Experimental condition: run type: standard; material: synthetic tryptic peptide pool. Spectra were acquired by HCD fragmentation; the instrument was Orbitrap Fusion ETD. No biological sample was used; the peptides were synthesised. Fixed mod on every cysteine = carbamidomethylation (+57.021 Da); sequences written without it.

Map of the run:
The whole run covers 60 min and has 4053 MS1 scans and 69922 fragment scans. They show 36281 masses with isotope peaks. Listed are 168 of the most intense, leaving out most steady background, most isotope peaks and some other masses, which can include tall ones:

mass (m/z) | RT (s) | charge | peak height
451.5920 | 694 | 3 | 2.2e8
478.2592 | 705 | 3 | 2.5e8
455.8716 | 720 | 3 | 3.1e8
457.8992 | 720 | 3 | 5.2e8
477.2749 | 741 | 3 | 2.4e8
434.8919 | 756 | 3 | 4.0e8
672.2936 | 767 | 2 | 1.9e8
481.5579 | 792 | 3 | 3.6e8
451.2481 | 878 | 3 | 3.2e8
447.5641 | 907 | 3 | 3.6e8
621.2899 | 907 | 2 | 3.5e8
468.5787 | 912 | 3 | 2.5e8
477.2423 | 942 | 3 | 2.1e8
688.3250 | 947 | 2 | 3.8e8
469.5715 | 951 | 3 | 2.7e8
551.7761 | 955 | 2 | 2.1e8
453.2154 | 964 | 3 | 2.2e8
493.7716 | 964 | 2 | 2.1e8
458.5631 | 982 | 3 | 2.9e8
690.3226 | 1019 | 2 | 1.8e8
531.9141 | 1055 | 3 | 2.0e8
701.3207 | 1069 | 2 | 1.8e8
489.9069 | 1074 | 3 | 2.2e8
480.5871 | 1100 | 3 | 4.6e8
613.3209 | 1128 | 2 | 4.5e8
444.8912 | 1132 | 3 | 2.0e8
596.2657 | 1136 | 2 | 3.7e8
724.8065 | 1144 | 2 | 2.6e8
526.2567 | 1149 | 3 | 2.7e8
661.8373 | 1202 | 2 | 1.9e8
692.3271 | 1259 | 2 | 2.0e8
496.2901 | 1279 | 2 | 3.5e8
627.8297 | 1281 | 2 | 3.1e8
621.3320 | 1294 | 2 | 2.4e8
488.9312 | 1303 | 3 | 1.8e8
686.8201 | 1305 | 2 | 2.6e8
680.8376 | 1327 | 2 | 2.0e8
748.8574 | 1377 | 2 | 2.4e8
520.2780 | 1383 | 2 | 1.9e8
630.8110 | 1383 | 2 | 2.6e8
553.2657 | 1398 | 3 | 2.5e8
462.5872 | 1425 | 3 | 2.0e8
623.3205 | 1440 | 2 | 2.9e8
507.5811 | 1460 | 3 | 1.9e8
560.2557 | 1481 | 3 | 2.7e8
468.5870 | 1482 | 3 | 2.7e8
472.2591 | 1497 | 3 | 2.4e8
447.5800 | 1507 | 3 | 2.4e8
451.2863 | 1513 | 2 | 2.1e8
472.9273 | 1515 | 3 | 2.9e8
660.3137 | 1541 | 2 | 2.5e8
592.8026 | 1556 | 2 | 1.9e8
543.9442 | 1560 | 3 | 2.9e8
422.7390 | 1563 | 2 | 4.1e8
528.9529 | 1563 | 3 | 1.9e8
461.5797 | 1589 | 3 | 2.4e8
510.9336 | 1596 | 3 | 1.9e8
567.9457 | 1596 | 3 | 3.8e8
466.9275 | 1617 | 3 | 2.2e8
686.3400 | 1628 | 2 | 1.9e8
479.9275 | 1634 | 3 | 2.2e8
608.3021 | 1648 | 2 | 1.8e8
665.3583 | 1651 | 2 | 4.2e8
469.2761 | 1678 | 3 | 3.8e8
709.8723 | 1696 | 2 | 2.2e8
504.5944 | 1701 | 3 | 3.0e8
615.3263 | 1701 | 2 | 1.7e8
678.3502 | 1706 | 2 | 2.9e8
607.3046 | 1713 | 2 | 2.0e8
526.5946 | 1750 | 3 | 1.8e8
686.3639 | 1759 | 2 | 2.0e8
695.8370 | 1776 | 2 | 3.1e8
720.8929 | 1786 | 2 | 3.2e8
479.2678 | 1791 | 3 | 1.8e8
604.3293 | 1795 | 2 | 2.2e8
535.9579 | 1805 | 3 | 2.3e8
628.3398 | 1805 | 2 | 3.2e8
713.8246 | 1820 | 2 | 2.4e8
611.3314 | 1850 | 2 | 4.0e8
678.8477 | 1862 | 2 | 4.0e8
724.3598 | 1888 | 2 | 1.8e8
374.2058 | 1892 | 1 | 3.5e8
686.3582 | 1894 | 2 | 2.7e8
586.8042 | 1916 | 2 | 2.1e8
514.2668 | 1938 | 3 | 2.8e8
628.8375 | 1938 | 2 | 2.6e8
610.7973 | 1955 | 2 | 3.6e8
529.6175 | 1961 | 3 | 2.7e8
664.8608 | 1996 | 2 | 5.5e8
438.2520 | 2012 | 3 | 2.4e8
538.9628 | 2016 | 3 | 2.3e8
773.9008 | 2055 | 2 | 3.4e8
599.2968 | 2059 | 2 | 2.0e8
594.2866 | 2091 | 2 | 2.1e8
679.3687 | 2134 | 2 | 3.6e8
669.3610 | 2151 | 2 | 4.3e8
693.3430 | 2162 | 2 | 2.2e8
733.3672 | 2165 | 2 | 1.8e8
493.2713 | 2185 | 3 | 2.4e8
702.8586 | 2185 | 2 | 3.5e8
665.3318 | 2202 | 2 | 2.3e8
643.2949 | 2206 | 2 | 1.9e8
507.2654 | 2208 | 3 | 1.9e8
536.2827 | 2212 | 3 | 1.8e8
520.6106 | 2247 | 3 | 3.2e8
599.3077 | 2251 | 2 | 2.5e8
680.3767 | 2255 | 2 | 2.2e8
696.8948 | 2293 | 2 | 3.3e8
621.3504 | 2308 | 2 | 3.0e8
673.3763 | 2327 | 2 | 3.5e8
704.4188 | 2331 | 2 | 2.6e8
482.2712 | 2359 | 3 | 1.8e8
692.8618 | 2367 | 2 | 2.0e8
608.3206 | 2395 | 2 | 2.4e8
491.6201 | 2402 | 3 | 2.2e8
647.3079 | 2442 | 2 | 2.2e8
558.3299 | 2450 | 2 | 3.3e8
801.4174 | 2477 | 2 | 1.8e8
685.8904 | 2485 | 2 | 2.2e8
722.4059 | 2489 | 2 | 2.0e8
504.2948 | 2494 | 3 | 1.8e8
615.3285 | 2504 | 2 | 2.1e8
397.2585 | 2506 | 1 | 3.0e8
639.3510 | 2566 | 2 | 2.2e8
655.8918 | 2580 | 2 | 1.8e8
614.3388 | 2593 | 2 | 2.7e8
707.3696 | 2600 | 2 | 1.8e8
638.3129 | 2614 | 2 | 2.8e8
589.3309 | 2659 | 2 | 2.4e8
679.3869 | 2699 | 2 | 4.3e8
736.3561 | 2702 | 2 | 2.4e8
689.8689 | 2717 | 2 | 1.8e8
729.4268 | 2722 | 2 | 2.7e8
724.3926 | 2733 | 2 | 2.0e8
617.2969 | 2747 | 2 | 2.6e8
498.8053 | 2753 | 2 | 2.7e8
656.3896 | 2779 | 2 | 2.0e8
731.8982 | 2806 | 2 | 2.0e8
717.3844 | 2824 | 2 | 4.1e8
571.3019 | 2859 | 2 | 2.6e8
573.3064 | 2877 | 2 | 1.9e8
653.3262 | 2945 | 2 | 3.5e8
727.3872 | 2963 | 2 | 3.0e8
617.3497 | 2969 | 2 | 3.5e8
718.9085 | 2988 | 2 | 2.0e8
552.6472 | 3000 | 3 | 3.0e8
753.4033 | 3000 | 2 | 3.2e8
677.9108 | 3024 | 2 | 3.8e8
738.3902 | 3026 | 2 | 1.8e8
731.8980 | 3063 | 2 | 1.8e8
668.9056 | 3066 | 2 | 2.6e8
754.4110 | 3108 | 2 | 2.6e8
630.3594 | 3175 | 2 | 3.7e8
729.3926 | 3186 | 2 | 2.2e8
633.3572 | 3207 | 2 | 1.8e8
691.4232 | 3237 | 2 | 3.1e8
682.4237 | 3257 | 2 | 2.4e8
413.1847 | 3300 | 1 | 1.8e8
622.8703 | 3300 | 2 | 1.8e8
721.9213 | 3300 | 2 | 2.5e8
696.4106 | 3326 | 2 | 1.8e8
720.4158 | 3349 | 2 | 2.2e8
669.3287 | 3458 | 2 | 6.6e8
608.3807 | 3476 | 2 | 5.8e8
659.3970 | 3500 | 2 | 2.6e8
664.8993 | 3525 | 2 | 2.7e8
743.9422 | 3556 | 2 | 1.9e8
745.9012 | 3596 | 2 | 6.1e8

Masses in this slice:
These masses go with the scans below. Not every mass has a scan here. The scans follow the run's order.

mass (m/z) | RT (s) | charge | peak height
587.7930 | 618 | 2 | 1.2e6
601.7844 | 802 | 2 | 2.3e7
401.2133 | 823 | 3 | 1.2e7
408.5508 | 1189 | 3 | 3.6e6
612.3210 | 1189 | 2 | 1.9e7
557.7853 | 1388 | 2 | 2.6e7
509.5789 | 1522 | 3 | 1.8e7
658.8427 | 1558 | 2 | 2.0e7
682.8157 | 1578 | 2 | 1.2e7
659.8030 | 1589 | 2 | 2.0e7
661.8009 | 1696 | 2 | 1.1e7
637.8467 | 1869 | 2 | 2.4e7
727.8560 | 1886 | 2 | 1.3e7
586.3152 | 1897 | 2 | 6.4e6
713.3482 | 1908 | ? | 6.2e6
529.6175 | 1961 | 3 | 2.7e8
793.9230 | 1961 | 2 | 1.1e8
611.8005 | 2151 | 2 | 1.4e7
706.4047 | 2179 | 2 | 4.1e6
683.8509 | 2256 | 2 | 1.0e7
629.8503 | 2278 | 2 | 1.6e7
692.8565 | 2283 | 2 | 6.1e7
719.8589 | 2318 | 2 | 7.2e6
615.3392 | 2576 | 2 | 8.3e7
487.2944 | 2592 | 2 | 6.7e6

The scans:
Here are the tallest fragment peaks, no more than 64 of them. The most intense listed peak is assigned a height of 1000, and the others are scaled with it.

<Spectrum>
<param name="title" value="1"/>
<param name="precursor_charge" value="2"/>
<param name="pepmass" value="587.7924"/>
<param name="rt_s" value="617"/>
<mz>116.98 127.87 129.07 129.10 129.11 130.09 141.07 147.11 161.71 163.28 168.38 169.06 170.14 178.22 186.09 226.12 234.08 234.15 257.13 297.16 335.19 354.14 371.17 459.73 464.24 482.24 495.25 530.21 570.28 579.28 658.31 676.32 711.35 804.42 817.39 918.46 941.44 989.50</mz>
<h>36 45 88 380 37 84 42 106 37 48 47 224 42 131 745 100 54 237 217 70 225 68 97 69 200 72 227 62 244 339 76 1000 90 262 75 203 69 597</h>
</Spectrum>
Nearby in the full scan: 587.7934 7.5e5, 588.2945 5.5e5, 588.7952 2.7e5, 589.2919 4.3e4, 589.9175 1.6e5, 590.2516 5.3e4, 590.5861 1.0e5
Best match: GQANKPDETSK [high, 99%]
Peaks accounted for: 147.11 is y1; 234.15 is y2; 335.19 is y3; 464.24 is y4; 676.32 is y6; 804.42 is y7; 918.46 is y8; 459.73 is y8(2+); 989.50 is y9; 495.25 is y9(2+); 186.09 is b2; 257.13 is b3; 371.17 is b4; 711.35 is b7; 941.44 is b9; 129.10 is y1-H2O; 130.09 is y1-NH3; 658.31 is y6-H2O; 169.06 is b2-NH3; 354.14 is b4-NH3; 482.24 is b5-NH3; 530.21 is PDETS internal

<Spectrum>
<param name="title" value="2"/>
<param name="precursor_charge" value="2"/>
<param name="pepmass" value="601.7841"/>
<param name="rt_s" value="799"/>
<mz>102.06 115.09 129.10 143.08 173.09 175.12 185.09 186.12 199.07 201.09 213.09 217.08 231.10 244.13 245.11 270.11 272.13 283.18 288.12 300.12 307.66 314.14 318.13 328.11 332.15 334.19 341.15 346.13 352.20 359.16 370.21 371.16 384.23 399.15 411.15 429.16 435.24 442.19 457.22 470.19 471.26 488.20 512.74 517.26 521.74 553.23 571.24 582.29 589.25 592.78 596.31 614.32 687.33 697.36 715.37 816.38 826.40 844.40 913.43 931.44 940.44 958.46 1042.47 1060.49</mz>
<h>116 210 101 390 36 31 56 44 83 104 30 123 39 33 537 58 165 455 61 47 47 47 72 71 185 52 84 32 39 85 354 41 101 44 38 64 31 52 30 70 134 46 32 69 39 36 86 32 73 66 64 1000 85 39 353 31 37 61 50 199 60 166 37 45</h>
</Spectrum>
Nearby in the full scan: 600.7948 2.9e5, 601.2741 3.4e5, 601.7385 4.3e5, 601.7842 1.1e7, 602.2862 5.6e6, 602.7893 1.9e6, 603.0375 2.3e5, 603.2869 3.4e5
Best match: AAESETPGKSPE [high, 99%]
Peaks accounted for: 245.11 is y2; 332.15 is y3; 517.26 is y5; 614.32 is y6; 307.66 is y6(2+); 715.37 is y7; 844.40 is y8; 931.44 is y9; 1060.49 is y10; 143.08 is b2; 272.13 is b3; 359.16 is b4; 488.20 is b5; 589.25 is b6; 958.46 is b10; 314.14 is y3-H2O; 596.31 is y6-H2O; 697.36 is y7-H2O; 826.40 is y8-H2O; 913.43 is y9-H2O; 457.22 is y9-H2O(2+); 1042.47 is y10-H2O; 521.74 is y10-H2O(2+); 341.15 is b4-H2O; 470.19 is b5-H2O; 571.24 is b6-H2O; 940.44 is b10-H2O; 115.09 is a2; 244.13 is a3; 592.78 is precursor-H2O(2+); 173.09 is AE-CO internal; 185.09 is SP internal; 186.12 is GK internal; 199.07 is ES-H2O internal; 201.09 is AE internal; 213.09 is ET-H2O internal; 217.08 is ES internal; 231.10 is ET internal; 270.11 is AES-H2O internal; 283.18 is PGK internal; 288.12 is AES internal; 300.12 is SET-H2O internal; 318.13 is SET internal; 328.11 is ESE-H2O internal; 346.13 is ESE internal; 370.21 is PGKS internal; 384.23 is TPGK internal; 102.06 is immonium E

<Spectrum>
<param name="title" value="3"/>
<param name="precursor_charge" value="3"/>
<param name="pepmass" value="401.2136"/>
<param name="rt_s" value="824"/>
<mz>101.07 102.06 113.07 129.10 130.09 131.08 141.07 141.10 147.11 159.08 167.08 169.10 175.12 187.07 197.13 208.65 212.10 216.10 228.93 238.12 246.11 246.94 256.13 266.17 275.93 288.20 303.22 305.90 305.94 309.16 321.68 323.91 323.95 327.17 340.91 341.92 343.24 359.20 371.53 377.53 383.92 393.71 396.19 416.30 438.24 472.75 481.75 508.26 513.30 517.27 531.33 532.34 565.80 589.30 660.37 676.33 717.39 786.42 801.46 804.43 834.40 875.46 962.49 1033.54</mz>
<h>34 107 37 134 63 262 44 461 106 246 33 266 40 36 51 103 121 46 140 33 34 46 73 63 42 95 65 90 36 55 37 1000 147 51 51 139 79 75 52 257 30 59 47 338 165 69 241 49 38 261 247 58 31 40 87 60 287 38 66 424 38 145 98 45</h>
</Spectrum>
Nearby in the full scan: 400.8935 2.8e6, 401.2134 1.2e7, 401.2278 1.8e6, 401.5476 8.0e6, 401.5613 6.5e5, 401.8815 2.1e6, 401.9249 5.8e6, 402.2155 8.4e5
Best match: APASASGEDLRK [high, 99%]
Peaks accounted for: 147.11 is y1; 303.22 is y2; 416.30 is y3; 208.65 is y3(2+); 531.33 is y4; 266.17 is y4(2+); 660.37 is y5; 717.39 is y6; 359.20 is y6(2+); 804.43 is y7; 875.46 is y8; 438.24 is y8(2+); 962.49 is y9; 481.75 is y9(2+); 1033.54 is y10; 517.27 is y10(2+); 565.80 is y11(2+); 377.53 is y11(3+); 169.10 is b2; 327.17 is b4; 129.10 is y1-H2O; 130.09 is y1-NH3; 321.68 is y5-H2O(2+); 786.42 is y7-H2O; 393.71 is y7-H2O(2+); 472.75 is y9-H2O(2+); 508.26 is y10-H2O(2+); 309.16 is b4-H2O; 141.10 is a2; 131.08 is AS-CO internal; 141.07 is AS-H2O internal; 159.08 is AS internal; 187.07 is GE internal; 216.10 is ASG internal; 238.12 is PAS-H2O internal; 246.11 is SAS internal; 256.13 is PAS internal; 102.06 is immonium E; 532.34 is y4 13C

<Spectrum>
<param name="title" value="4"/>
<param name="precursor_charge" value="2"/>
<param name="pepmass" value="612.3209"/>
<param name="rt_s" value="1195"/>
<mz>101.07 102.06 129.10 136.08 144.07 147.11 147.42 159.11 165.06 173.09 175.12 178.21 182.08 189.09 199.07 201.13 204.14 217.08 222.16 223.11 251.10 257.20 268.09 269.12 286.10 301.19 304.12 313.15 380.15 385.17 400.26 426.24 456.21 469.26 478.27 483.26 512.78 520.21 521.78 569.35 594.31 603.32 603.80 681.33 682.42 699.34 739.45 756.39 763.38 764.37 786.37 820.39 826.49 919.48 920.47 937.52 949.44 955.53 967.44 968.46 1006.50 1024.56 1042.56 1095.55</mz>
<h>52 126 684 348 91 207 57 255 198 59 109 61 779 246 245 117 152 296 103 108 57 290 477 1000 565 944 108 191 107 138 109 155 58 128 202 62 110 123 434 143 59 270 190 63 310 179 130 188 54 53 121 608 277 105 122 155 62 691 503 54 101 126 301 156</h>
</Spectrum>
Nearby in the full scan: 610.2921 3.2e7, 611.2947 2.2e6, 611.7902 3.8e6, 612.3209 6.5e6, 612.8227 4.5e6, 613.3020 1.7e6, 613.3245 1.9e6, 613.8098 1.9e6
Best match: KKPSGALGSESY [high, 99%]
Peaks accounted for: 182.08 is y1; 269.12 is y2; 967.44 is y10; 1095.55 is y11; 257.20 is b2; 569.35 is b6; 682.42 is b7; 739.45 is b8; 826.49 is b9; 955.53 is b10; 478.27 is b10(2+); 1042.56 is b11; 521.78 is b11(2+); 251.10 is y2-H2O; 380.15 is y3-H2O; 949.44 is y10-H2O; 937.52 is b10-H2O; 469.26 is b10-H2O(2+); 1024.56 is b11-H2O; 512.78 is b11-H2O(2+); 603.32 is precursor-H2O(2+); 603.80 is precursor-NH3(2+); 189.09 is SE-CO internal; 199.07 is SE-H2O internal; 217.08 is SE internal; 286.10 is SES-H2O internal; 304.12 is SES internal; 313.15 is PSGA internal; 426.24 is PSGAL internal; 483.26 is PSGALG internal; 102.06 is immonium E; 136.08 is immonium Y; 968.46 is y10 13C

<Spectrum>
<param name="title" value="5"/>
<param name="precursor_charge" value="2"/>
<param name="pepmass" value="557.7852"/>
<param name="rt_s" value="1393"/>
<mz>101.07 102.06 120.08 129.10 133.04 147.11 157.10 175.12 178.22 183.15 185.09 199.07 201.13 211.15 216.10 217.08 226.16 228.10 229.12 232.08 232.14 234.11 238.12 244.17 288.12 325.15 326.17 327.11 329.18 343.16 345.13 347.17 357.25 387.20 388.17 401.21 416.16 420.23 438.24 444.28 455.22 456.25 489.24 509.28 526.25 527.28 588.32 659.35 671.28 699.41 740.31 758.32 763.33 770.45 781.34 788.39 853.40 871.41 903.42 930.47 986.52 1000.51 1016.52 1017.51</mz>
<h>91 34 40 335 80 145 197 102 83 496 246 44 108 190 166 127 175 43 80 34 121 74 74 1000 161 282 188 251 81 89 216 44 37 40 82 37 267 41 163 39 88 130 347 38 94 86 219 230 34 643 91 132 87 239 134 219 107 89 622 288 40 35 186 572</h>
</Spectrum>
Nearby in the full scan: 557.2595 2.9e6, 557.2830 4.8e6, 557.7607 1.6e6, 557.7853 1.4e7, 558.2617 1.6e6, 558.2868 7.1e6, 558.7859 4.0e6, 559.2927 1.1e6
Best match: PSCAPSASIPK [high, 99%]
Peaks accounted for: 147.11 is y1; 244.17 is y2; 357.25 is y3; 444.28 is y4; 699.41 is y7; 770.45 is y8; 930.47 is y9; 1017.51 is y10; 185.09 is b2; 345.13 is b3; 416.16 is b4; 671.28 is b7; 758.32 is b8; 871.41 is b9; 129.10 is y1-H2O; 226.16 is y2-H2O; 327.11 is b3-H2O; 740.31 is b8-H2O; 853.40 is b9-H2O; 157.10 is a2; 388.17 is a4; 183.15 is IP-CO internal; 201.13 is SI internal; 211.15 is IP internal; 232.08 is CA internal; 343.16 is PSAS internal; 456.25 is PSASI internal; 133.04 is immonium C(cam)

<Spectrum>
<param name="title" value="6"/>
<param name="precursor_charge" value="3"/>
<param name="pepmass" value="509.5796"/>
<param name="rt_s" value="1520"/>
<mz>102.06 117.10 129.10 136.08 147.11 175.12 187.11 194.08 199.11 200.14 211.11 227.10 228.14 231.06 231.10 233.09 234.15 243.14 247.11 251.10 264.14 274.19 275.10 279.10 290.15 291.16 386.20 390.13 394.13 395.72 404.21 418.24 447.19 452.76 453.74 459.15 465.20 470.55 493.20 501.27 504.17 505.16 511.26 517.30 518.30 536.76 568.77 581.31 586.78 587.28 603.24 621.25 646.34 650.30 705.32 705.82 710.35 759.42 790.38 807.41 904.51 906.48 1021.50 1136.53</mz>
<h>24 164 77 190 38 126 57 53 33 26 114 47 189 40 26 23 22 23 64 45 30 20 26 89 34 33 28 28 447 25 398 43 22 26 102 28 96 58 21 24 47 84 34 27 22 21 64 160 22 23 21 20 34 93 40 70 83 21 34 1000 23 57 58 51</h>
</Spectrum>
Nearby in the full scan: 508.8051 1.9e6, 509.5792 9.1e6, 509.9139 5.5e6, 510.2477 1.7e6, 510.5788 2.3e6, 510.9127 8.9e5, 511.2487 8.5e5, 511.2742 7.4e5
Best match: VQYDDVPEYKDR [high, 99%]
Peaks accounted for: 175.12 is y1; 290.15 is y2; 418.24 is y3; 581.31 is y4; 291.16 is y4(2+); 710.35 is y5; 807.41 is y6; 404.21 is y6(2+); 906.48 is y7; 453.74 is y7(2+); 1021.50 is y8; 511.26 is y8(2+); 1136.53 is y9; 568.77 is y9(2+); 650.30 is y10(2+); 228.14 is b2; 621.25 is b5; 790.38 is y6-NH3; 705.32 is y11-H2O(2+); 705.82 is y11-NH3(2+); 211.11 is b2-NH3; 603.24 is b5-H2O; 200.14 is a2; 199.11 is PE-CO internal; 227.10 is PE internal; 231.06 is DD internal; 251.10 is YD-CO internal; 279.10 is YD internal; 394.13 is YDD internal; 493.20 is YDDV internal; 102.06 is immonium E; 136.08 is immonium Y

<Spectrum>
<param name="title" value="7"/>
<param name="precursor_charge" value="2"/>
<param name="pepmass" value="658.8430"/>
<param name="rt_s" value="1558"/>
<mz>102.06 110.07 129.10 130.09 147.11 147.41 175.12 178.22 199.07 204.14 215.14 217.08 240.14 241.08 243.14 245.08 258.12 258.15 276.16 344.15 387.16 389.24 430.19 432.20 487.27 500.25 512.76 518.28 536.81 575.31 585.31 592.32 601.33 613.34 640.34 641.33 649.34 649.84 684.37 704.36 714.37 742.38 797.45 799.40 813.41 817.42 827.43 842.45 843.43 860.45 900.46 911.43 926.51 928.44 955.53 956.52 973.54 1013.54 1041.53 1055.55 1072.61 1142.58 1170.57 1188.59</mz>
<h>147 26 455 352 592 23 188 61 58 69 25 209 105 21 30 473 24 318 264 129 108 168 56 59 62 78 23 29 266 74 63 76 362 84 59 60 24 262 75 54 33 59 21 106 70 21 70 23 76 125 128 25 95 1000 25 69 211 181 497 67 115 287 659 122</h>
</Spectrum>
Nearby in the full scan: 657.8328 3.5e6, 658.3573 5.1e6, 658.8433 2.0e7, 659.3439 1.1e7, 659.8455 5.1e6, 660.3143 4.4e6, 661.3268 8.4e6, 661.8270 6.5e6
Best match: DEVLREGELEK [high, 99%]
Peaks accounted for: 147.11 is y1; 276.16 is y2; 389.24 is y3; 518.28 is y4; 575.31 is y5; 704.36 is y6; 860.45 is y7; 973.54 is y8; 487.27 is y8(2+); 1072.61 is y9; 536.81 is y9(2+); 601.33 is y10(2+); 245.08 is b2; 344.15 is b3; 613.34 is b5; 742.38 is b6; 799.40 is b7; 928.44 is b8; 1041.53 is b9; 1170.57 is b10; 129.10 is y1-H2O; 130.09 is y1-NH3; 258.15 is y2-H2O; 843.43 is y7-NH3; 955.53 is y8-H2O; 956.52 is y8-NH3; 592.32 is y10-H2O(2+); 217.08 is a2; 900.46 is a8; 1013.54 is a9; 1142.58 is a10; 649.84 is precursor-H2O(2+); 215.14 is EL-CO internal; 243.14 is EL internal; 102.06 is immonium E

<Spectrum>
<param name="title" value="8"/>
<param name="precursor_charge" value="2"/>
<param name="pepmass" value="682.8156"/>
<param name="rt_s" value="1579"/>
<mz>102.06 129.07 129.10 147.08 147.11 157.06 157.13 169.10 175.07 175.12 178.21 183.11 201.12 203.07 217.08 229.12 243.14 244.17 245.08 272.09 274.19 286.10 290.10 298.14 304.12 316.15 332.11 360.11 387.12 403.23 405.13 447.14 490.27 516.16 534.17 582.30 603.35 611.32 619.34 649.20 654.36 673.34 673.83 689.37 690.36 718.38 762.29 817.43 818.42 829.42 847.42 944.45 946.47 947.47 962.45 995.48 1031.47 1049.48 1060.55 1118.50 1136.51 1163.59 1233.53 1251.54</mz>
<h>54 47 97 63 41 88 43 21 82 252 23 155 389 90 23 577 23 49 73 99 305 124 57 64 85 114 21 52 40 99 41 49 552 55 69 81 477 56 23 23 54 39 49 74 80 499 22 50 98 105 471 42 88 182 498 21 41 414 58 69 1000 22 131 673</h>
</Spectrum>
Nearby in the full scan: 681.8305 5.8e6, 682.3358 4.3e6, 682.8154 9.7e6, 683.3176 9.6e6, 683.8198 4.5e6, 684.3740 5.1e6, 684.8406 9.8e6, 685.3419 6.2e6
Best match: IDSSDEDRISEV [fairly high, 90%]; IDSSDEDIRSEV [very low, 5%]
The peaks leave doubt about the order of one residue pair.
Peaks accounted for (first sequence): 603.35 is y5; 718.38 is y6; 847.42 is y7; 962.45 is y8; 1049.48 is y9; 1136.51 is y10; 1251.54 is y11; 229.12 is b2; 316.15 is b3; 762.29 is b7; 1031.47 is b9; 1118.50 is b10; 829.42 is y7-H2O; 1233.53 is y11-H2O; 298.14 is b3-H2O; 201.12 is a2; 147.08 is SS-CO internal; 157.06 is SS-H2O internal; 175.07 is SS internal; 203.07 is DS internal; 217.08 is SE internal; 245.08 is DE internal; 272.09 is DSS-H2O internal; 290.10 is DSS internal; 332.11 is SDE internal; 360.11 is DED internal; 405.13 is DSSD internal; 447.14 is SDED internal; 102.06 is immonium E

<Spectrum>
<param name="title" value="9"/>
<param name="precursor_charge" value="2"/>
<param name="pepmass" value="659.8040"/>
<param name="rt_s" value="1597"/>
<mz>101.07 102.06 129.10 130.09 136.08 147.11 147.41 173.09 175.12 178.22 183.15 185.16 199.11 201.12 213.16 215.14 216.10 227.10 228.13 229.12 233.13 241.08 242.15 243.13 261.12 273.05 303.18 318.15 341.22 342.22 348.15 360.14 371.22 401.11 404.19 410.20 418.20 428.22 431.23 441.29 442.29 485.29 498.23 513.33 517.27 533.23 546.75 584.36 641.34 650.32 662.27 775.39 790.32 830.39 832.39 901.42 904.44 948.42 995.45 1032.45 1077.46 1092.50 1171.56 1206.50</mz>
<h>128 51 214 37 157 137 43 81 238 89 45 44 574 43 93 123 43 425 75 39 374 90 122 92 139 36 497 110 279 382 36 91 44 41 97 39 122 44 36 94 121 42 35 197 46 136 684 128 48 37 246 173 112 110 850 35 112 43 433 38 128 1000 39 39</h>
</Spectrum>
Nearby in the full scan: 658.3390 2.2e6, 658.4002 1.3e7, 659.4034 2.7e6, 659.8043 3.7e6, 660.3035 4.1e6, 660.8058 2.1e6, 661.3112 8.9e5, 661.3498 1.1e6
Best match: PEPYGLEDDQR [high, 99%]
Peaks accounted for: 175.12 is y1; 303.18 is y2; 418.20 is y3; 533.23 is y4; 662.27 is y5; 832.39 is y7; 995.45 is y8; 498.23 is y8(2+); 1092.50 is y9; 546.75 is y9(2+); 227.10 is b2; 199.11 is a2; 215.14 is LE-CO internal; 233.13 is PY-CO internal; 243.13 is LE internal; 261.12 is PY internal; 318.15 is PYG internal; 431.23 is PYGL internal; 101.07 is immonium Q; 102.06 is immonium E; 136.08 is immonium Y

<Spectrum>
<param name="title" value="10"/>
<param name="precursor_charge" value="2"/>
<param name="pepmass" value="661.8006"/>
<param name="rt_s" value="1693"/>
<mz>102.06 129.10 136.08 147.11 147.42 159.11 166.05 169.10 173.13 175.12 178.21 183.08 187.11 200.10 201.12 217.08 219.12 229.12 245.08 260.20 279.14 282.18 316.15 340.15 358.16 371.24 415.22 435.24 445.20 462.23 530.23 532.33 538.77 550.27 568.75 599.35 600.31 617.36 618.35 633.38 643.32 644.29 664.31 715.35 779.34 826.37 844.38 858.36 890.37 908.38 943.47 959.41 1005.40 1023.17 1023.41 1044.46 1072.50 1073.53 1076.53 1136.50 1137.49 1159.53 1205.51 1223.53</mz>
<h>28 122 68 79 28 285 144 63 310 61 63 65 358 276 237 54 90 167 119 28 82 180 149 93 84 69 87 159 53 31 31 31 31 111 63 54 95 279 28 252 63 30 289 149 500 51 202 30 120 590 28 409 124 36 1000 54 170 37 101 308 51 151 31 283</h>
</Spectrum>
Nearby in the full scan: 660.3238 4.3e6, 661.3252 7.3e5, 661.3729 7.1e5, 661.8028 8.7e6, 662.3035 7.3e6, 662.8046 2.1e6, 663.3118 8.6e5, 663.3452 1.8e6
Best match: VSLDEDNDRLM[Oxidation] [high, 99%]
Peaks accounted for: 166.05 is y1; 279.14 is y2; 435.24 is y3; 550.27 is y4; 664.31 is y5; 779.34 is y6; 908.38 is y7; 1023.41 is y8; 1136.50 is y9; 568.75 is y9(2+); 1223.53 is y10; 187.11 is b2; 415.22 is b4; 1044.46 is b9; 371.24 is y3-CH4SO; 600.31 is y5-CH4SO; 715.35 is y6-CH4SO; 844.38 is y7-CH4SO; 890.37 is y7-H2O; 959.41 is y8-CH4SO; 1005.40 is y8-H2O; 1072.50 is y9-CH4SO; 1159.53 is y10-CH4SO; 1205.51 is y10-H2O; 169.10 is b2-H2O; 282.18 is b3-H2O; 159.11 is a2; 173.13 is SL-CO internal; 201.12 is SL internal; 217.08 is DE-CO internal; 229.12 is LD internal; 245.08 is DE internal; 316.15 is SLD internal; 340.15 is LDE-H2O internal; 358.16 is LDE internal; 445.20 is SLDE internal; 102.06 is immonium E; 1137.49 is y9 13C

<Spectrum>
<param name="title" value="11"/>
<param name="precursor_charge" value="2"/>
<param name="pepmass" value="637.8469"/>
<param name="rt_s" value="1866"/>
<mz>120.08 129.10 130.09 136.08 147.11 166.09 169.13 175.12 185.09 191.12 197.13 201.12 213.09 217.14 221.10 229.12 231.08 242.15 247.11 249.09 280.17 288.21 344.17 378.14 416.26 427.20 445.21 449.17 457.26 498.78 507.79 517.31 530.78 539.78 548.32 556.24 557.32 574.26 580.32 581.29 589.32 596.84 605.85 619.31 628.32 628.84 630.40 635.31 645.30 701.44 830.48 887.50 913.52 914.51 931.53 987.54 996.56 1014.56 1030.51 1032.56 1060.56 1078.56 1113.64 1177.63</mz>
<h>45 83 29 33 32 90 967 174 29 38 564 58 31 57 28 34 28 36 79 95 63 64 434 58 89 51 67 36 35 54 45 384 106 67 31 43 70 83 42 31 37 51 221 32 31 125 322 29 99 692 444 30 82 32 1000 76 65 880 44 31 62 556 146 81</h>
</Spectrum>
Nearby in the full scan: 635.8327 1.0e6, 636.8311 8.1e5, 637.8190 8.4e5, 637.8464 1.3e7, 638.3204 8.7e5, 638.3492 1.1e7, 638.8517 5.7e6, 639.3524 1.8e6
Best match: PVM[Oxidation]TEAITQIR [high, 99%]
Peaks accounted for: 175.12 is y1; 288.21 is y2; 416.26 is y3; 517.31 is y4; 630.40 is y5; 701.44 is y6; 830.48 is y7; 931.53 is y8; 1078.56 is y9; 539.78 is y9(2+); 1177.63 is y10; 589.32 is y10(2+); 197.13 is b2; 344.17 is b3; 445.21 is b4; 574.26 is b5; 645.30 is b6; 913.52 is y8-H2O; 914.51 is y8-NH3; 457.26 is y8-H2O(2+); 1014.56 is y9-CH4SO; 1060.56 is y9-H2O; 507.79 is y9-CH4SO(2+); 530.78 is y9-H2O(2+); 1113.64 is y10-CH4SO; 557.32 is y10-CH4SO(2+); 580.32 is y10-H2O(2+); 280.17 is b3-CH4SO; 427.20 is b4-H2O; 556.24 is b5-H2O; 581.29 is b6-CH4SO; 169.13 is a2; 605.85 is precursor-CH4SO(2+); 628.84 is precursor-H2O(2+); 221.10 is M[Oxidation]T-CO internal; 231.08 is M[Oxidation]T-H2O internal; 242.15 is QI internal; 247.11 is VM[Oxidation] internal; 249.09 is M[Oxidation]T internal; 378.14 is M[Oxidation]TE internal; 449.17 is M[Oxidation]TEA internal

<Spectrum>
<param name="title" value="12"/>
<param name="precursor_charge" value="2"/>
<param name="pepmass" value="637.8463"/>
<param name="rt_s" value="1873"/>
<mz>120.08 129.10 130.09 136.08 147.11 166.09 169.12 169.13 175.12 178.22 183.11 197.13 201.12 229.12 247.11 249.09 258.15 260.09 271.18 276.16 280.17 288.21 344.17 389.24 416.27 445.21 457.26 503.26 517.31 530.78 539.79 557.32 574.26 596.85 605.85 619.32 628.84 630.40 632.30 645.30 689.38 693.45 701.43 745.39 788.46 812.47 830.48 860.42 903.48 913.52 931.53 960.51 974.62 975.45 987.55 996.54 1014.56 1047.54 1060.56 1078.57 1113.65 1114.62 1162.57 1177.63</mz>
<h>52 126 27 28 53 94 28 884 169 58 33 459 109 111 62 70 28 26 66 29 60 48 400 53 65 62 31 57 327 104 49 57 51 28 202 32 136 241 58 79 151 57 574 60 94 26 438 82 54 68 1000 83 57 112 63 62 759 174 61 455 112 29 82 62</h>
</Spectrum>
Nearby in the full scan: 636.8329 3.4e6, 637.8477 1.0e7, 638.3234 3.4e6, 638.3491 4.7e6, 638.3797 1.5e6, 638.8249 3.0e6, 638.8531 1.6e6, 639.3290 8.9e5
Same precursor as scan 11 and at about the same time. Recurring here: that scan's y4, y5, y6, y7, y8, y9, y9(2+) and y10.
Best match: PVM[Oxidation]TEAITQIR [high, 99%]
Peaks accounted for: 175.12 is y1; 288.21 is y2; 416.27 is y3; 517.31 is y4; 630.40 is y5; 701.43 is y6; 830.48 is y7; 931.53 is y8; 1078.57 is y9; 539.79 is y9(2+); 1177.63 is y10; 197.13 is b2; 344.17 is b3; 445.21 is b4; 574.26 is b5; 645.30 is b6; 271.18 is y2-NH3; 812.47 is y7-H2O; 913.52 is y8-H2O; 457.26 is y8-H2O(2+); 1014.56 is y9-CH4SO; 1060.56 is y9-H2O; 530.78 is y9-H2O(2+); 1113.65 is y10-CH4SO; 280.17 is b3-CH4SO; 169.13 is a2; 605.85 is precursor-CH4SO(2+); 628.84 is precursor-H2O(2+); 247.11 is VM[Oxidation] internal; 249.09 is M[Oxidation]T internal

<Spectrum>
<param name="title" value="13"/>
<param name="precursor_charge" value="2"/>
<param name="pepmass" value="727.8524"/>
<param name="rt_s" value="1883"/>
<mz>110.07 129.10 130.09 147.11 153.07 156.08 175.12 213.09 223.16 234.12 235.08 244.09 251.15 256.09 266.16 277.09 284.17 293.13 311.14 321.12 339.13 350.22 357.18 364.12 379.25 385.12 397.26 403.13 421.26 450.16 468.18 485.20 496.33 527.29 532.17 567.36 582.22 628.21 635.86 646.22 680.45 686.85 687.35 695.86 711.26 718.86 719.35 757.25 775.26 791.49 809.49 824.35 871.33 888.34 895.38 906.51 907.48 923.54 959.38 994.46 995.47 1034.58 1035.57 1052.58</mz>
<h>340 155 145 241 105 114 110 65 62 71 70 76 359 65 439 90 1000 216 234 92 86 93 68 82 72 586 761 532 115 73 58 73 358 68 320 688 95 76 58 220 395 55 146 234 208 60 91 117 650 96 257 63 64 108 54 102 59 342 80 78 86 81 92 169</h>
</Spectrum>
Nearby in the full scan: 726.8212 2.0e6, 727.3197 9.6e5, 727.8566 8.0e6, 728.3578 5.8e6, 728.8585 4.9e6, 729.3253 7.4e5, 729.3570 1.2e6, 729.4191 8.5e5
Best match: EGS[Dehydrated]M[Oxidation]ENEIAVLHK [low, 50%]; E[Dehydrated]GSM[Oxidation]ENEIAVLHK [low, 40%]
Localization is not certain.
Peaks accounted for (first sequence): 147.11 is y1; 284.17 is y2; 397.26 is y3; 496.33 is y4; 567.36 is y5; 680.45 is y6; 809.49 is y7; 923.54 is y8; 1052.58 is y9; 256.09 is b3; 403.13 is b4; 532.17 is b5; 646.22 is b6; 775.26 is b7; 888.34 is b8; 959.38 is b9; 129.10 is y1-H2O; 130.09 is y1-NH3; 266.16 is y2-H2O; 379.25 is y3-H2O; 791.49 is y7-H2O; 906.51 is y8-NH3; 339.13 is b4-CH4SO; 385.12 is b4-H2O; 468.18 is b5-CH4SO; 582.22 is b6-CH4SO; 628.21 is b6-H2O; 711.26 is b7-CH4SO; 757.25 is b7-H2O; 824.35 is b8-CH4SO; 871.33 is b8-NH3; 895.38 is b9-CH4SO; 994.46 is b10-CH4SO; 695.86 is precursor-CH4SO(2+); 719.35 is precursor-NH3(2+); 223.16 is LH-CO internal; 244.09 is EN internal; 251.15 is LH internal; 277.09 is M[Oxidation]E internal; 350.22 is VLH internal; 357.18 is NEI internal; 421.26 is AVLH internal; 110.07 is immonium H; 995.47 is b10-CH4SO 13C

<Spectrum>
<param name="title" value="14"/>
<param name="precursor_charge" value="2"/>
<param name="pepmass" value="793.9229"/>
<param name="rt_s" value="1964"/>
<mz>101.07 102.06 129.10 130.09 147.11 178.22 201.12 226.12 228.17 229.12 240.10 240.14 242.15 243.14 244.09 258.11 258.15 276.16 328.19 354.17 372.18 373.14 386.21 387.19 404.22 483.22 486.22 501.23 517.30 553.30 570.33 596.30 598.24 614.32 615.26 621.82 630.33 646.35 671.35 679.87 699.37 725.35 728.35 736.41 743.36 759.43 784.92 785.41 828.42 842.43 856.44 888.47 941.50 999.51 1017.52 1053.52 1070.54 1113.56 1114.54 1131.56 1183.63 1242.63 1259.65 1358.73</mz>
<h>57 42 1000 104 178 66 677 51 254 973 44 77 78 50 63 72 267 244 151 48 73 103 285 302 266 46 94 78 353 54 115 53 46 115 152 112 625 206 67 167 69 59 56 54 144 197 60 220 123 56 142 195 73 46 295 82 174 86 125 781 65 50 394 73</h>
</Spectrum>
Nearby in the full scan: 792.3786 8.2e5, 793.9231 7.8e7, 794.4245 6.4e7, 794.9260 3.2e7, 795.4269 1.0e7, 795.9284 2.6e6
Best match: DLVKNEELEIQEK [high, 99%]
Peaks accounted for: 147.11 is y1; 276.16 is y2; 404.22 is y3; 517.30 is y4; 646.35 is y5; 759.43 is y6; 888.47 is y7; 1017.52 is y8; 1131.56 is y9; 1259.65 is y10; 630.33 is y10(2+); 1358.73 is y11; 679.87 is y11(2+); 736.41 is y12(2+); 229.12 is b2; 328.19 is b3; 570.33 is b5; 699.37 is b6; 828.42 is b7; 941.50 is b8; 1070.54 is b9; 1183.63 is b10; 129.10 is y1-H2O; 130.09 is y1-NH3; 258.15 is y2-H2O; 386.21 is y3-H2O; 387.19 is y3-NH3; 999.51 is y8-H2O; 1113.56 is y9-H2O; 1114.54 is y9-NH3; 1242.63 is y10-NH3; 621.82 is y10-NH3(2+); 671.35 is y11-NH3(2+); 553.30 is b5-NH3; 1053.52 is b9-NH3; 201.12 is a2; 784.92 is precursor-H2O(2+); 785.41 is precursor-NH3(2+); 228.17 is VK internal; 240.10 is QE-H2O internal; 242.15 is IQ internal; 243.14 is EL internal; 244.09 is NE internal; 258.11 is QE internal; 372.18 is KNE internal; 373.14 is NEE internal; 486.22 is NEEL internal; 501.23 is KNEE internal; 101.07 is immonium Q; 102.06 is immonium E

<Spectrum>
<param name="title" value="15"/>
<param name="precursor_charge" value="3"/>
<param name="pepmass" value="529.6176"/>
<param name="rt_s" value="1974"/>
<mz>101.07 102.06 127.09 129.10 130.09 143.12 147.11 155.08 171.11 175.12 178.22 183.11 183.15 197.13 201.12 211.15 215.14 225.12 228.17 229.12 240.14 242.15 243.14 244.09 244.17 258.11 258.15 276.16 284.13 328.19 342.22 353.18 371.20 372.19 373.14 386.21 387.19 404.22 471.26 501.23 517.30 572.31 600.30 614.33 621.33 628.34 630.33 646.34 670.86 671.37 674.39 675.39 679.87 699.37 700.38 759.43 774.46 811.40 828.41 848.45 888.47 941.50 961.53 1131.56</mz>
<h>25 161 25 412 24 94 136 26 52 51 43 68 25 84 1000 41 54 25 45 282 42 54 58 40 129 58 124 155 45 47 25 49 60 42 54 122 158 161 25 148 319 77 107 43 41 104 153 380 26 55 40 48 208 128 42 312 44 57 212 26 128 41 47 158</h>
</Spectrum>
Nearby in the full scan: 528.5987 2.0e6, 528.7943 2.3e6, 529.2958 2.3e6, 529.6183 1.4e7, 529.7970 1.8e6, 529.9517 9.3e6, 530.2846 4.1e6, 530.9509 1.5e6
The same neutral mass as scan 14, at another charge and at about the same time. Recurring here: that scan's y3, y4, y5, y6, y7, y9, y10(2+) and y11(2+).
Best match: DLVKNEELEIQEK [high, 99%]
Peaks accounted for: 147.11 is y1; 276.16 is y2; 404.22 is y3; 517.30 is y4; 646.34 is y5; 759.43 is y6; 888.47 is y7; 1131.56 is y9; 630.33 is y10(2+); 679.87 is y11(2+); 229.12 is b2; 328.19 is b3; 699.37 is b6; 828.41 is b7; 941.50 is b8; 471.26 is b8(2+); 129.10 is y1-H2O; 130.09 is y1-NH3; 258.15 is y2-H2O; 386.21 is y3-H2O; 387.19 is y3-NH3; 628.34 is y5-H2O; 621.33 is y10-H2O(2+); 670.86 is y11-H2O(2+); 201.12 is a2; 671.37 is a6; 215.14 is EL-CO internal; 225.12 is EL-H2O internal; 228.17 is VK internal; 242.15 is IQ internal; 243.14 is EL internal; 244.09 is NE internal; 258.11 is QE internal; 342.22 is VKN internal; 353.18 is EIQ-H2O internal; 371.20 is EIQ internal; 372.19 is KNE internal; 373.14 is NEE internal; 501.23 is KNEE internal; 101.07 is immonium Q; 102.06 is immonium E; 700.38 is b6 13C

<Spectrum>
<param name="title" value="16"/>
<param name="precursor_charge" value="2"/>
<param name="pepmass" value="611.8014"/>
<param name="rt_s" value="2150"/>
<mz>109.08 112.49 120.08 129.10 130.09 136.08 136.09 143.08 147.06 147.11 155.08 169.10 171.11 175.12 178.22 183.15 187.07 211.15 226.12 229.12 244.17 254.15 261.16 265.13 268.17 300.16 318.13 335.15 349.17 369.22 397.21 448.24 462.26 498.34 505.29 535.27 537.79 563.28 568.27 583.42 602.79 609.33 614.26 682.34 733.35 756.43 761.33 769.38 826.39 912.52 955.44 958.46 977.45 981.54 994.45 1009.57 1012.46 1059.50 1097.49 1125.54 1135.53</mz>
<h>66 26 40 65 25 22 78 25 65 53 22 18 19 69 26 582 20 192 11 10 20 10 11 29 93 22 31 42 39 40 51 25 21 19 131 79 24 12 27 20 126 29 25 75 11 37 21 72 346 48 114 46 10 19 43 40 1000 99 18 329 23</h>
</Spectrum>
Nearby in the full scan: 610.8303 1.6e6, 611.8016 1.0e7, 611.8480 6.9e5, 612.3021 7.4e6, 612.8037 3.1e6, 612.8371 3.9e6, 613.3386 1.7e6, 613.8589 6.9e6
Best match: PLGEGSFSICR [high, 99%]
Peaks accounted for: 175.12 is y1; 335.15 is y2; 448.24 is y3; 535.27 is y4; 682.34 is y5; 769.38 is y6; 826.39 is y7; 955.44 is y8; 1012.46 is y9; 1125.54 is y10; 563.28 is y10(2+); 211.15 is b2; 268.17 is b3; 397.21 is b4; 318.13 is y2-NH3; 994.45 is y9-H2O; 183.15 is a2; 369.22 is a4; 171.11 is LG internal; 187.07 is GE internal; 300.16 is LGE internal; 120.08 is immonium F

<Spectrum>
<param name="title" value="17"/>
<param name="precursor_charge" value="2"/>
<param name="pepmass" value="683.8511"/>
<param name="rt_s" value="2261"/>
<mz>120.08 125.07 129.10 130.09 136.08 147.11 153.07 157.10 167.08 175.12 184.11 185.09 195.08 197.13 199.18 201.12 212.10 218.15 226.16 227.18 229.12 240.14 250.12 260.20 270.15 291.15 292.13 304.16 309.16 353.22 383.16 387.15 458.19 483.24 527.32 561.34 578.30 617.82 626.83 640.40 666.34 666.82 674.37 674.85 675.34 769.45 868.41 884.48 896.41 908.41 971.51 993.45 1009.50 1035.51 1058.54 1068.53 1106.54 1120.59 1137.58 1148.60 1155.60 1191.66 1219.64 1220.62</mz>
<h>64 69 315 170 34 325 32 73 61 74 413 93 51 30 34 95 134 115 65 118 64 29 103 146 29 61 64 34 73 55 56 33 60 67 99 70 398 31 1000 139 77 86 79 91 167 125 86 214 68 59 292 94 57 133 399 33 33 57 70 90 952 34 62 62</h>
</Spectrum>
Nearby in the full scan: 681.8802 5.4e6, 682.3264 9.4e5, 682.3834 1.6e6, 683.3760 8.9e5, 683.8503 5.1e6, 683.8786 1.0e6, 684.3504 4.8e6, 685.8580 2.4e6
Best match: NPPSSDELD[Dehydrated]GIIK [fairly high, 85%]
Peaks accounted for: 147.11 is y1; 260.20 is y2; 527.32 is y5; 640.40 is y6; 769.45 is y7; 884.48 is y8; 971.51 is y9; 1058.54 is y10; 1155.60 is y11; 578.30 is y11(2+); 626.83 is y12(2+); 212.10 is b2; 309.16 is b3; 129.10 is y1-H2O; 130.09 is y1-NH3; 1137.58 is y11-H2O; 617.82 is y12-H2O(2+); 195.08 is b2-NH3; 291.15 is b3-H2O; 292.13 is b3-NH3; 184.11 is a2; 674.85 is precursor-H2O(2+); 675.34 is precursor-NH3(2+); 157.10 is PS-CO internal; 167.08 is PS-H2O internal; 185.09 is PS internal; 199.18 is II-CO internal; 227.18 is II internal; 387.15 is PSSD internal

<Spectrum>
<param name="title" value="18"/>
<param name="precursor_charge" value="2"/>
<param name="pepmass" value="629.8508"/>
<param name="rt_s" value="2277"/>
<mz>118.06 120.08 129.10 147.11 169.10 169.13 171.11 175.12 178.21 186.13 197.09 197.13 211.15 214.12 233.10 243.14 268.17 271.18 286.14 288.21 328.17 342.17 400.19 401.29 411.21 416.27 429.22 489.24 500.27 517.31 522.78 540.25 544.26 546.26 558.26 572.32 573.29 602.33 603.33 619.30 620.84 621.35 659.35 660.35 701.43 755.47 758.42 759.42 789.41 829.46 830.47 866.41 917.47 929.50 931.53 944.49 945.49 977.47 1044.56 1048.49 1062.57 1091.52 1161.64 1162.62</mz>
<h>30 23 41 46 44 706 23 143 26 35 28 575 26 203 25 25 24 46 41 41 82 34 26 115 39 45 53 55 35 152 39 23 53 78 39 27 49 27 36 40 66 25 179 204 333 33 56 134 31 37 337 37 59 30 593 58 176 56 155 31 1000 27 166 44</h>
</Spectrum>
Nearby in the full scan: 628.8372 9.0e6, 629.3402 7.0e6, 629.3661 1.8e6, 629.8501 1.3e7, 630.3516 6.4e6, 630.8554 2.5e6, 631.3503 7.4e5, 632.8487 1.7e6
Compared with scan 12, this peptide measures about 15.99 Da lighter. The peaks in common include that scan's b2, y1, y2, y3, y4, y6, y7 and y8. Shifted by that mass: scan 12's b3 to 328.17, b4 to 429.22, b5 to 558.26, y9 to 1062.57, y10 to 1161.64.
Best match: PVMTEAITQIR [high, 99%]
Peaks accounted for: 175.12 is y1; 288.21 is y2; 416.27 is y3; 517.31 is y4; 701.43 is y6; 830.47 is y7; 931.53 is y8; 1062.57 is y9; 1161.64 is y10; 197.13 is b2; 328.17 is b3; 429.22 is b4; 558.26 is b5; 271.18 is y2-NH3; 1044.56 is y9-H2O; 522.78 is y9-H2O(2+); 572.32 is y10-H2O(2+); 411.21 is b4-H2O; 540.25 is b5-H2O; 169.13 is a2; 620.84 is precursor-H2O(2+); 233.10 is MT internal

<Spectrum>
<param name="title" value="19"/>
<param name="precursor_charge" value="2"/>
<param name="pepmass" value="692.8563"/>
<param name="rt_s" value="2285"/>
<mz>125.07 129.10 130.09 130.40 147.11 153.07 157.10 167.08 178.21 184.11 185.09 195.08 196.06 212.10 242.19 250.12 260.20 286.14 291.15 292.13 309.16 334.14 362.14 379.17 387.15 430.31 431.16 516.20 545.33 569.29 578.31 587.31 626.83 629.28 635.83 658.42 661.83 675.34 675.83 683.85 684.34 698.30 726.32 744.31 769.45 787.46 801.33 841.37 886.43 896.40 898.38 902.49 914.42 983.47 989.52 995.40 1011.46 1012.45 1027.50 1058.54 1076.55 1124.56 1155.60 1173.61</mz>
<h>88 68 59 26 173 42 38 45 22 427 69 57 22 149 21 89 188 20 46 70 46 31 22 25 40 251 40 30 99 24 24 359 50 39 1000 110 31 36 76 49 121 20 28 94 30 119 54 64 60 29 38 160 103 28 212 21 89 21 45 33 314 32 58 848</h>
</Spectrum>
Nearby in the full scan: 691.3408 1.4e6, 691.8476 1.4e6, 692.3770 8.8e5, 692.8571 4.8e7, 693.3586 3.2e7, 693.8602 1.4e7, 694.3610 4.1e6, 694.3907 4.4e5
Compared with scan 17, this peptide measures about 18.01 Da heavier. Recurring here: scan 17's b2, b3, y1 and y2. Moved by the same mass: scan 17's y5 to 545.33, y6 to 658.42, y7 to 787.46, y8 to 902.49, y9 to 989.52.
Best match: NPPSSDELDGIIK [high, 99%]
Peaks accounted for: 147.11 is y1; 260.20 is y2; 430.31 is y4; 545.33 is y5; 658.42 is y6; 787.46 is y7; 902.49 is y8; 989.52 is y9; 1076.55 is y10; 1173.61 is y11; 587.31 is y11(2+); 635.83 is y12(2+); 212.10 is b2; 309.16 is b3; 129.10 is y1-H2O; 130.09 is y1-NH3; 242.19 is y2-H2O; 769.45 is y7-H2O; 1058.54 is y10-H2O; 1155.60 is y11-H2O; 578.31 is y11-H2O(2+); 626.83 is y12-H2O(2+); 195.08 is b2-NH3; 291.15 is b3-H2O; 292.13 is b3-NH3; 379.17 is b4-NH3; 995.40 is b10-NH3; 184.11 is a2; 683.85 is precursor-H2O(2+); 684.34 is precursor-NH3(2+); 157.10 is PS-CO internal; 167.08 is PS-H2O internal; 185.09 is PS internal; 286.14 is LDG internal; 387.15 is PSSD internal; 516.20 is PSSDE internal; 629.28 is PSSDEL internal

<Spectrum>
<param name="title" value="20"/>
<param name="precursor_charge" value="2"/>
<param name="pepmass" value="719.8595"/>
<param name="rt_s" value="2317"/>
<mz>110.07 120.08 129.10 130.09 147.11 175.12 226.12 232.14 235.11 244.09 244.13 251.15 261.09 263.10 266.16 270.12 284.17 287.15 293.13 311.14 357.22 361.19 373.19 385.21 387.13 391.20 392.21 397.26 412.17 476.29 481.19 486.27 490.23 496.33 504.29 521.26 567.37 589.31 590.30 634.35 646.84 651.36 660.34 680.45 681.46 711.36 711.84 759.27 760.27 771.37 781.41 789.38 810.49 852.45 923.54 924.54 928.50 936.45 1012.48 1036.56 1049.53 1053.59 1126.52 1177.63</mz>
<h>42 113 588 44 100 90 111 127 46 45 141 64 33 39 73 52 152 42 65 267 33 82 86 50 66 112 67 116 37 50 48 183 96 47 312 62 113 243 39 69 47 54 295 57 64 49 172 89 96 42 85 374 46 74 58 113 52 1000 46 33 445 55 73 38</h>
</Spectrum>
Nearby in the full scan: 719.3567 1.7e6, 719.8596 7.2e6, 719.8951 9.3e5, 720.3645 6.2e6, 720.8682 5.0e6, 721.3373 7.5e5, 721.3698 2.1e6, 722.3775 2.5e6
Best match: EGSME[Dehydrated]NEIAVLHK [very low, 20%]; EGS[Dehydrated]MENEIAVLHK [very low, 10%]; E[Dehydrated]GSMENEIAVLHK [very low, 5%]
Localization is not certain.
Peaks accounted for (first sequence): 147.11 is y1; 284.17 is y2; 397.26 is y3; 496.33 is y4; 567.37 is y5; 680.45 is y6; 923.54 is y8; 759.27 is b7; 129.10 is y1-H2O; 130.09 is y1-NH3; 266.16 is y2-H2O; 387.13 is b4-H2O; 110.07 is immonium H

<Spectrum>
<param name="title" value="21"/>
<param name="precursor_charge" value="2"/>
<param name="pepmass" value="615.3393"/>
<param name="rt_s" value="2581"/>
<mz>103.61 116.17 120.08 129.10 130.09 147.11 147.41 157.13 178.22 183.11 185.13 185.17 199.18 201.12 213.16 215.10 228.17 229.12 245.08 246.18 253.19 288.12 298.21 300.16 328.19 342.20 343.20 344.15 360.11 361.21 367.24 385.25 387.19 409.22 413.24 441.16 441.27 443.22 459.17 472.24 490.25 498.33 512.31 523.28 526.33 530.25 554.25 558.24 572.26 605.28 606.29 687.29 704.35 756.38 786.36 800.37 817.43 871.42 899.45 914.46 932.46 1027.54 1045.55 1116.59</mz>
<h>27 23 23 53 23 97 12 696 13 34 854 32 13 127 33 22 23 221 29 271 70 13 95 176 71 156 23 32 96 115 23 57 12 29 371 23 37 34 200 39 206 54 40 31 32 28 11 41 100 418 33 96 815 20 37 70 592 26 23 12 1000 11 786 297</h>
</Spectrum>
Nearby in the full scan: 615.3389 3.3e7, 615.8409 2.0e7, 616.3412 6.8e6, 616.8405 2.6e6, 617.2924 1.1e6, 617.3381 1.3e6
Best match: LALDIVDEDVK [high, 99%]
Peaks accounted for: 147.11 is y1; 246.18 is y2; 361.21 is y3; 490.25 is y4; 605.28 is y5; 704.35 is y6; 817.43 is y7; 409.22 is y7(2+); 932.46 is y8; 1045.55 is y9; 523.28 is y9(2+); 1116.59 is y10; 185.13 is b2; 298.21 is b3; 413.24 is b4; 526.33 is b5; 129.10 is y1-H2O; 130.09 is y1-NH3; 228.17 is y2-H2O; 343.20 is y3-H2O; 472.24 is y4-H2O; 914.46 is y8-H2O; 1027.54 is y9-H2O; 157.13 is a2; 385.25 is a4; 498.33 is a5; 185.17 is IV-CO internal; 201.12 is LD-CO internal; 213.16 is IV internal; 215.10 is VD internal; 229.12 is LD internal; 245.08 is DE internal; 300.16 is ALD internal; 328.19 is DIV internal; 342.20 is LDI internal; 344.15 is VDE internal; 360.11 is DED internal; 441.27 is LDIV internal; 443.22 is DIVD internal; 459.17 is VDED internal; 606.29 is y5 13C

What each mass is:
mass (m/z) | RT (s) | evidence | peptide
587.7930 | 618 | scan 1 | GQANKPDETSK
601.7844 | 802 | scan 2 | AAESETPGKSPE
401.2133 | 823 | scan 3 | APASASGEDLRK
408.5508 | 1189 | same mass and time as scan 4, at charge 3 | KKPSGALGSESY
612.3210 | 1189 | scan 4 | KKPSGALGSESY
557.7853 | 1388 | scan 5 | PSCAPSASIPK
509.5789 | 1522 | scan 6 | VQYDDVPEYKDR
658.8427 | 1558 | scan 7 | DEVLREGELEK
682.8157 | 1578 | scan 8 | IDSSDEDRISEV
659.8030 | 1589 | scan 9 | PEPYGLEDDQR
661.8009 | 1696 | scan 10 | VSLDEDNDRLM[Oxidation]
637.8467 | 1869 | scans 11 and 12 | PVM[Oxidation]TEAITQIR
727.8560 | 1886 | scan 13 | EGS[Dehydrated]M[Oxidation]ENEIAVLHK (site uncertain)
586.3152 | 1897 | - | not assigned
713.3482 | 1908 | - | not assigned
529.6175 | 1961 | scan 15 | DLVKNEELEIQEK
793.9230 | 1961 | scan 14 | DLVKNEELEIQEK
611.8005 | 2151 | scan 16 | PLGEGSFSICR
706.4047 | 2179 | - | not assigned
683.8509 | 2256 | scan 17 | NPPSSDELD[Dehydrated]GIIK
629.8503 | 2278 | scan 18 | PVMTEAITQIR
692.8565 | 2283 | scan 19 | NPPSSDELDGIIK
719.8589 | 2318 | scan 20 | EGSME[Dehydrated]NEIAVLHK (only a guess)
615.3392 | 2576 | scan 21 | LALDIVDEDVK
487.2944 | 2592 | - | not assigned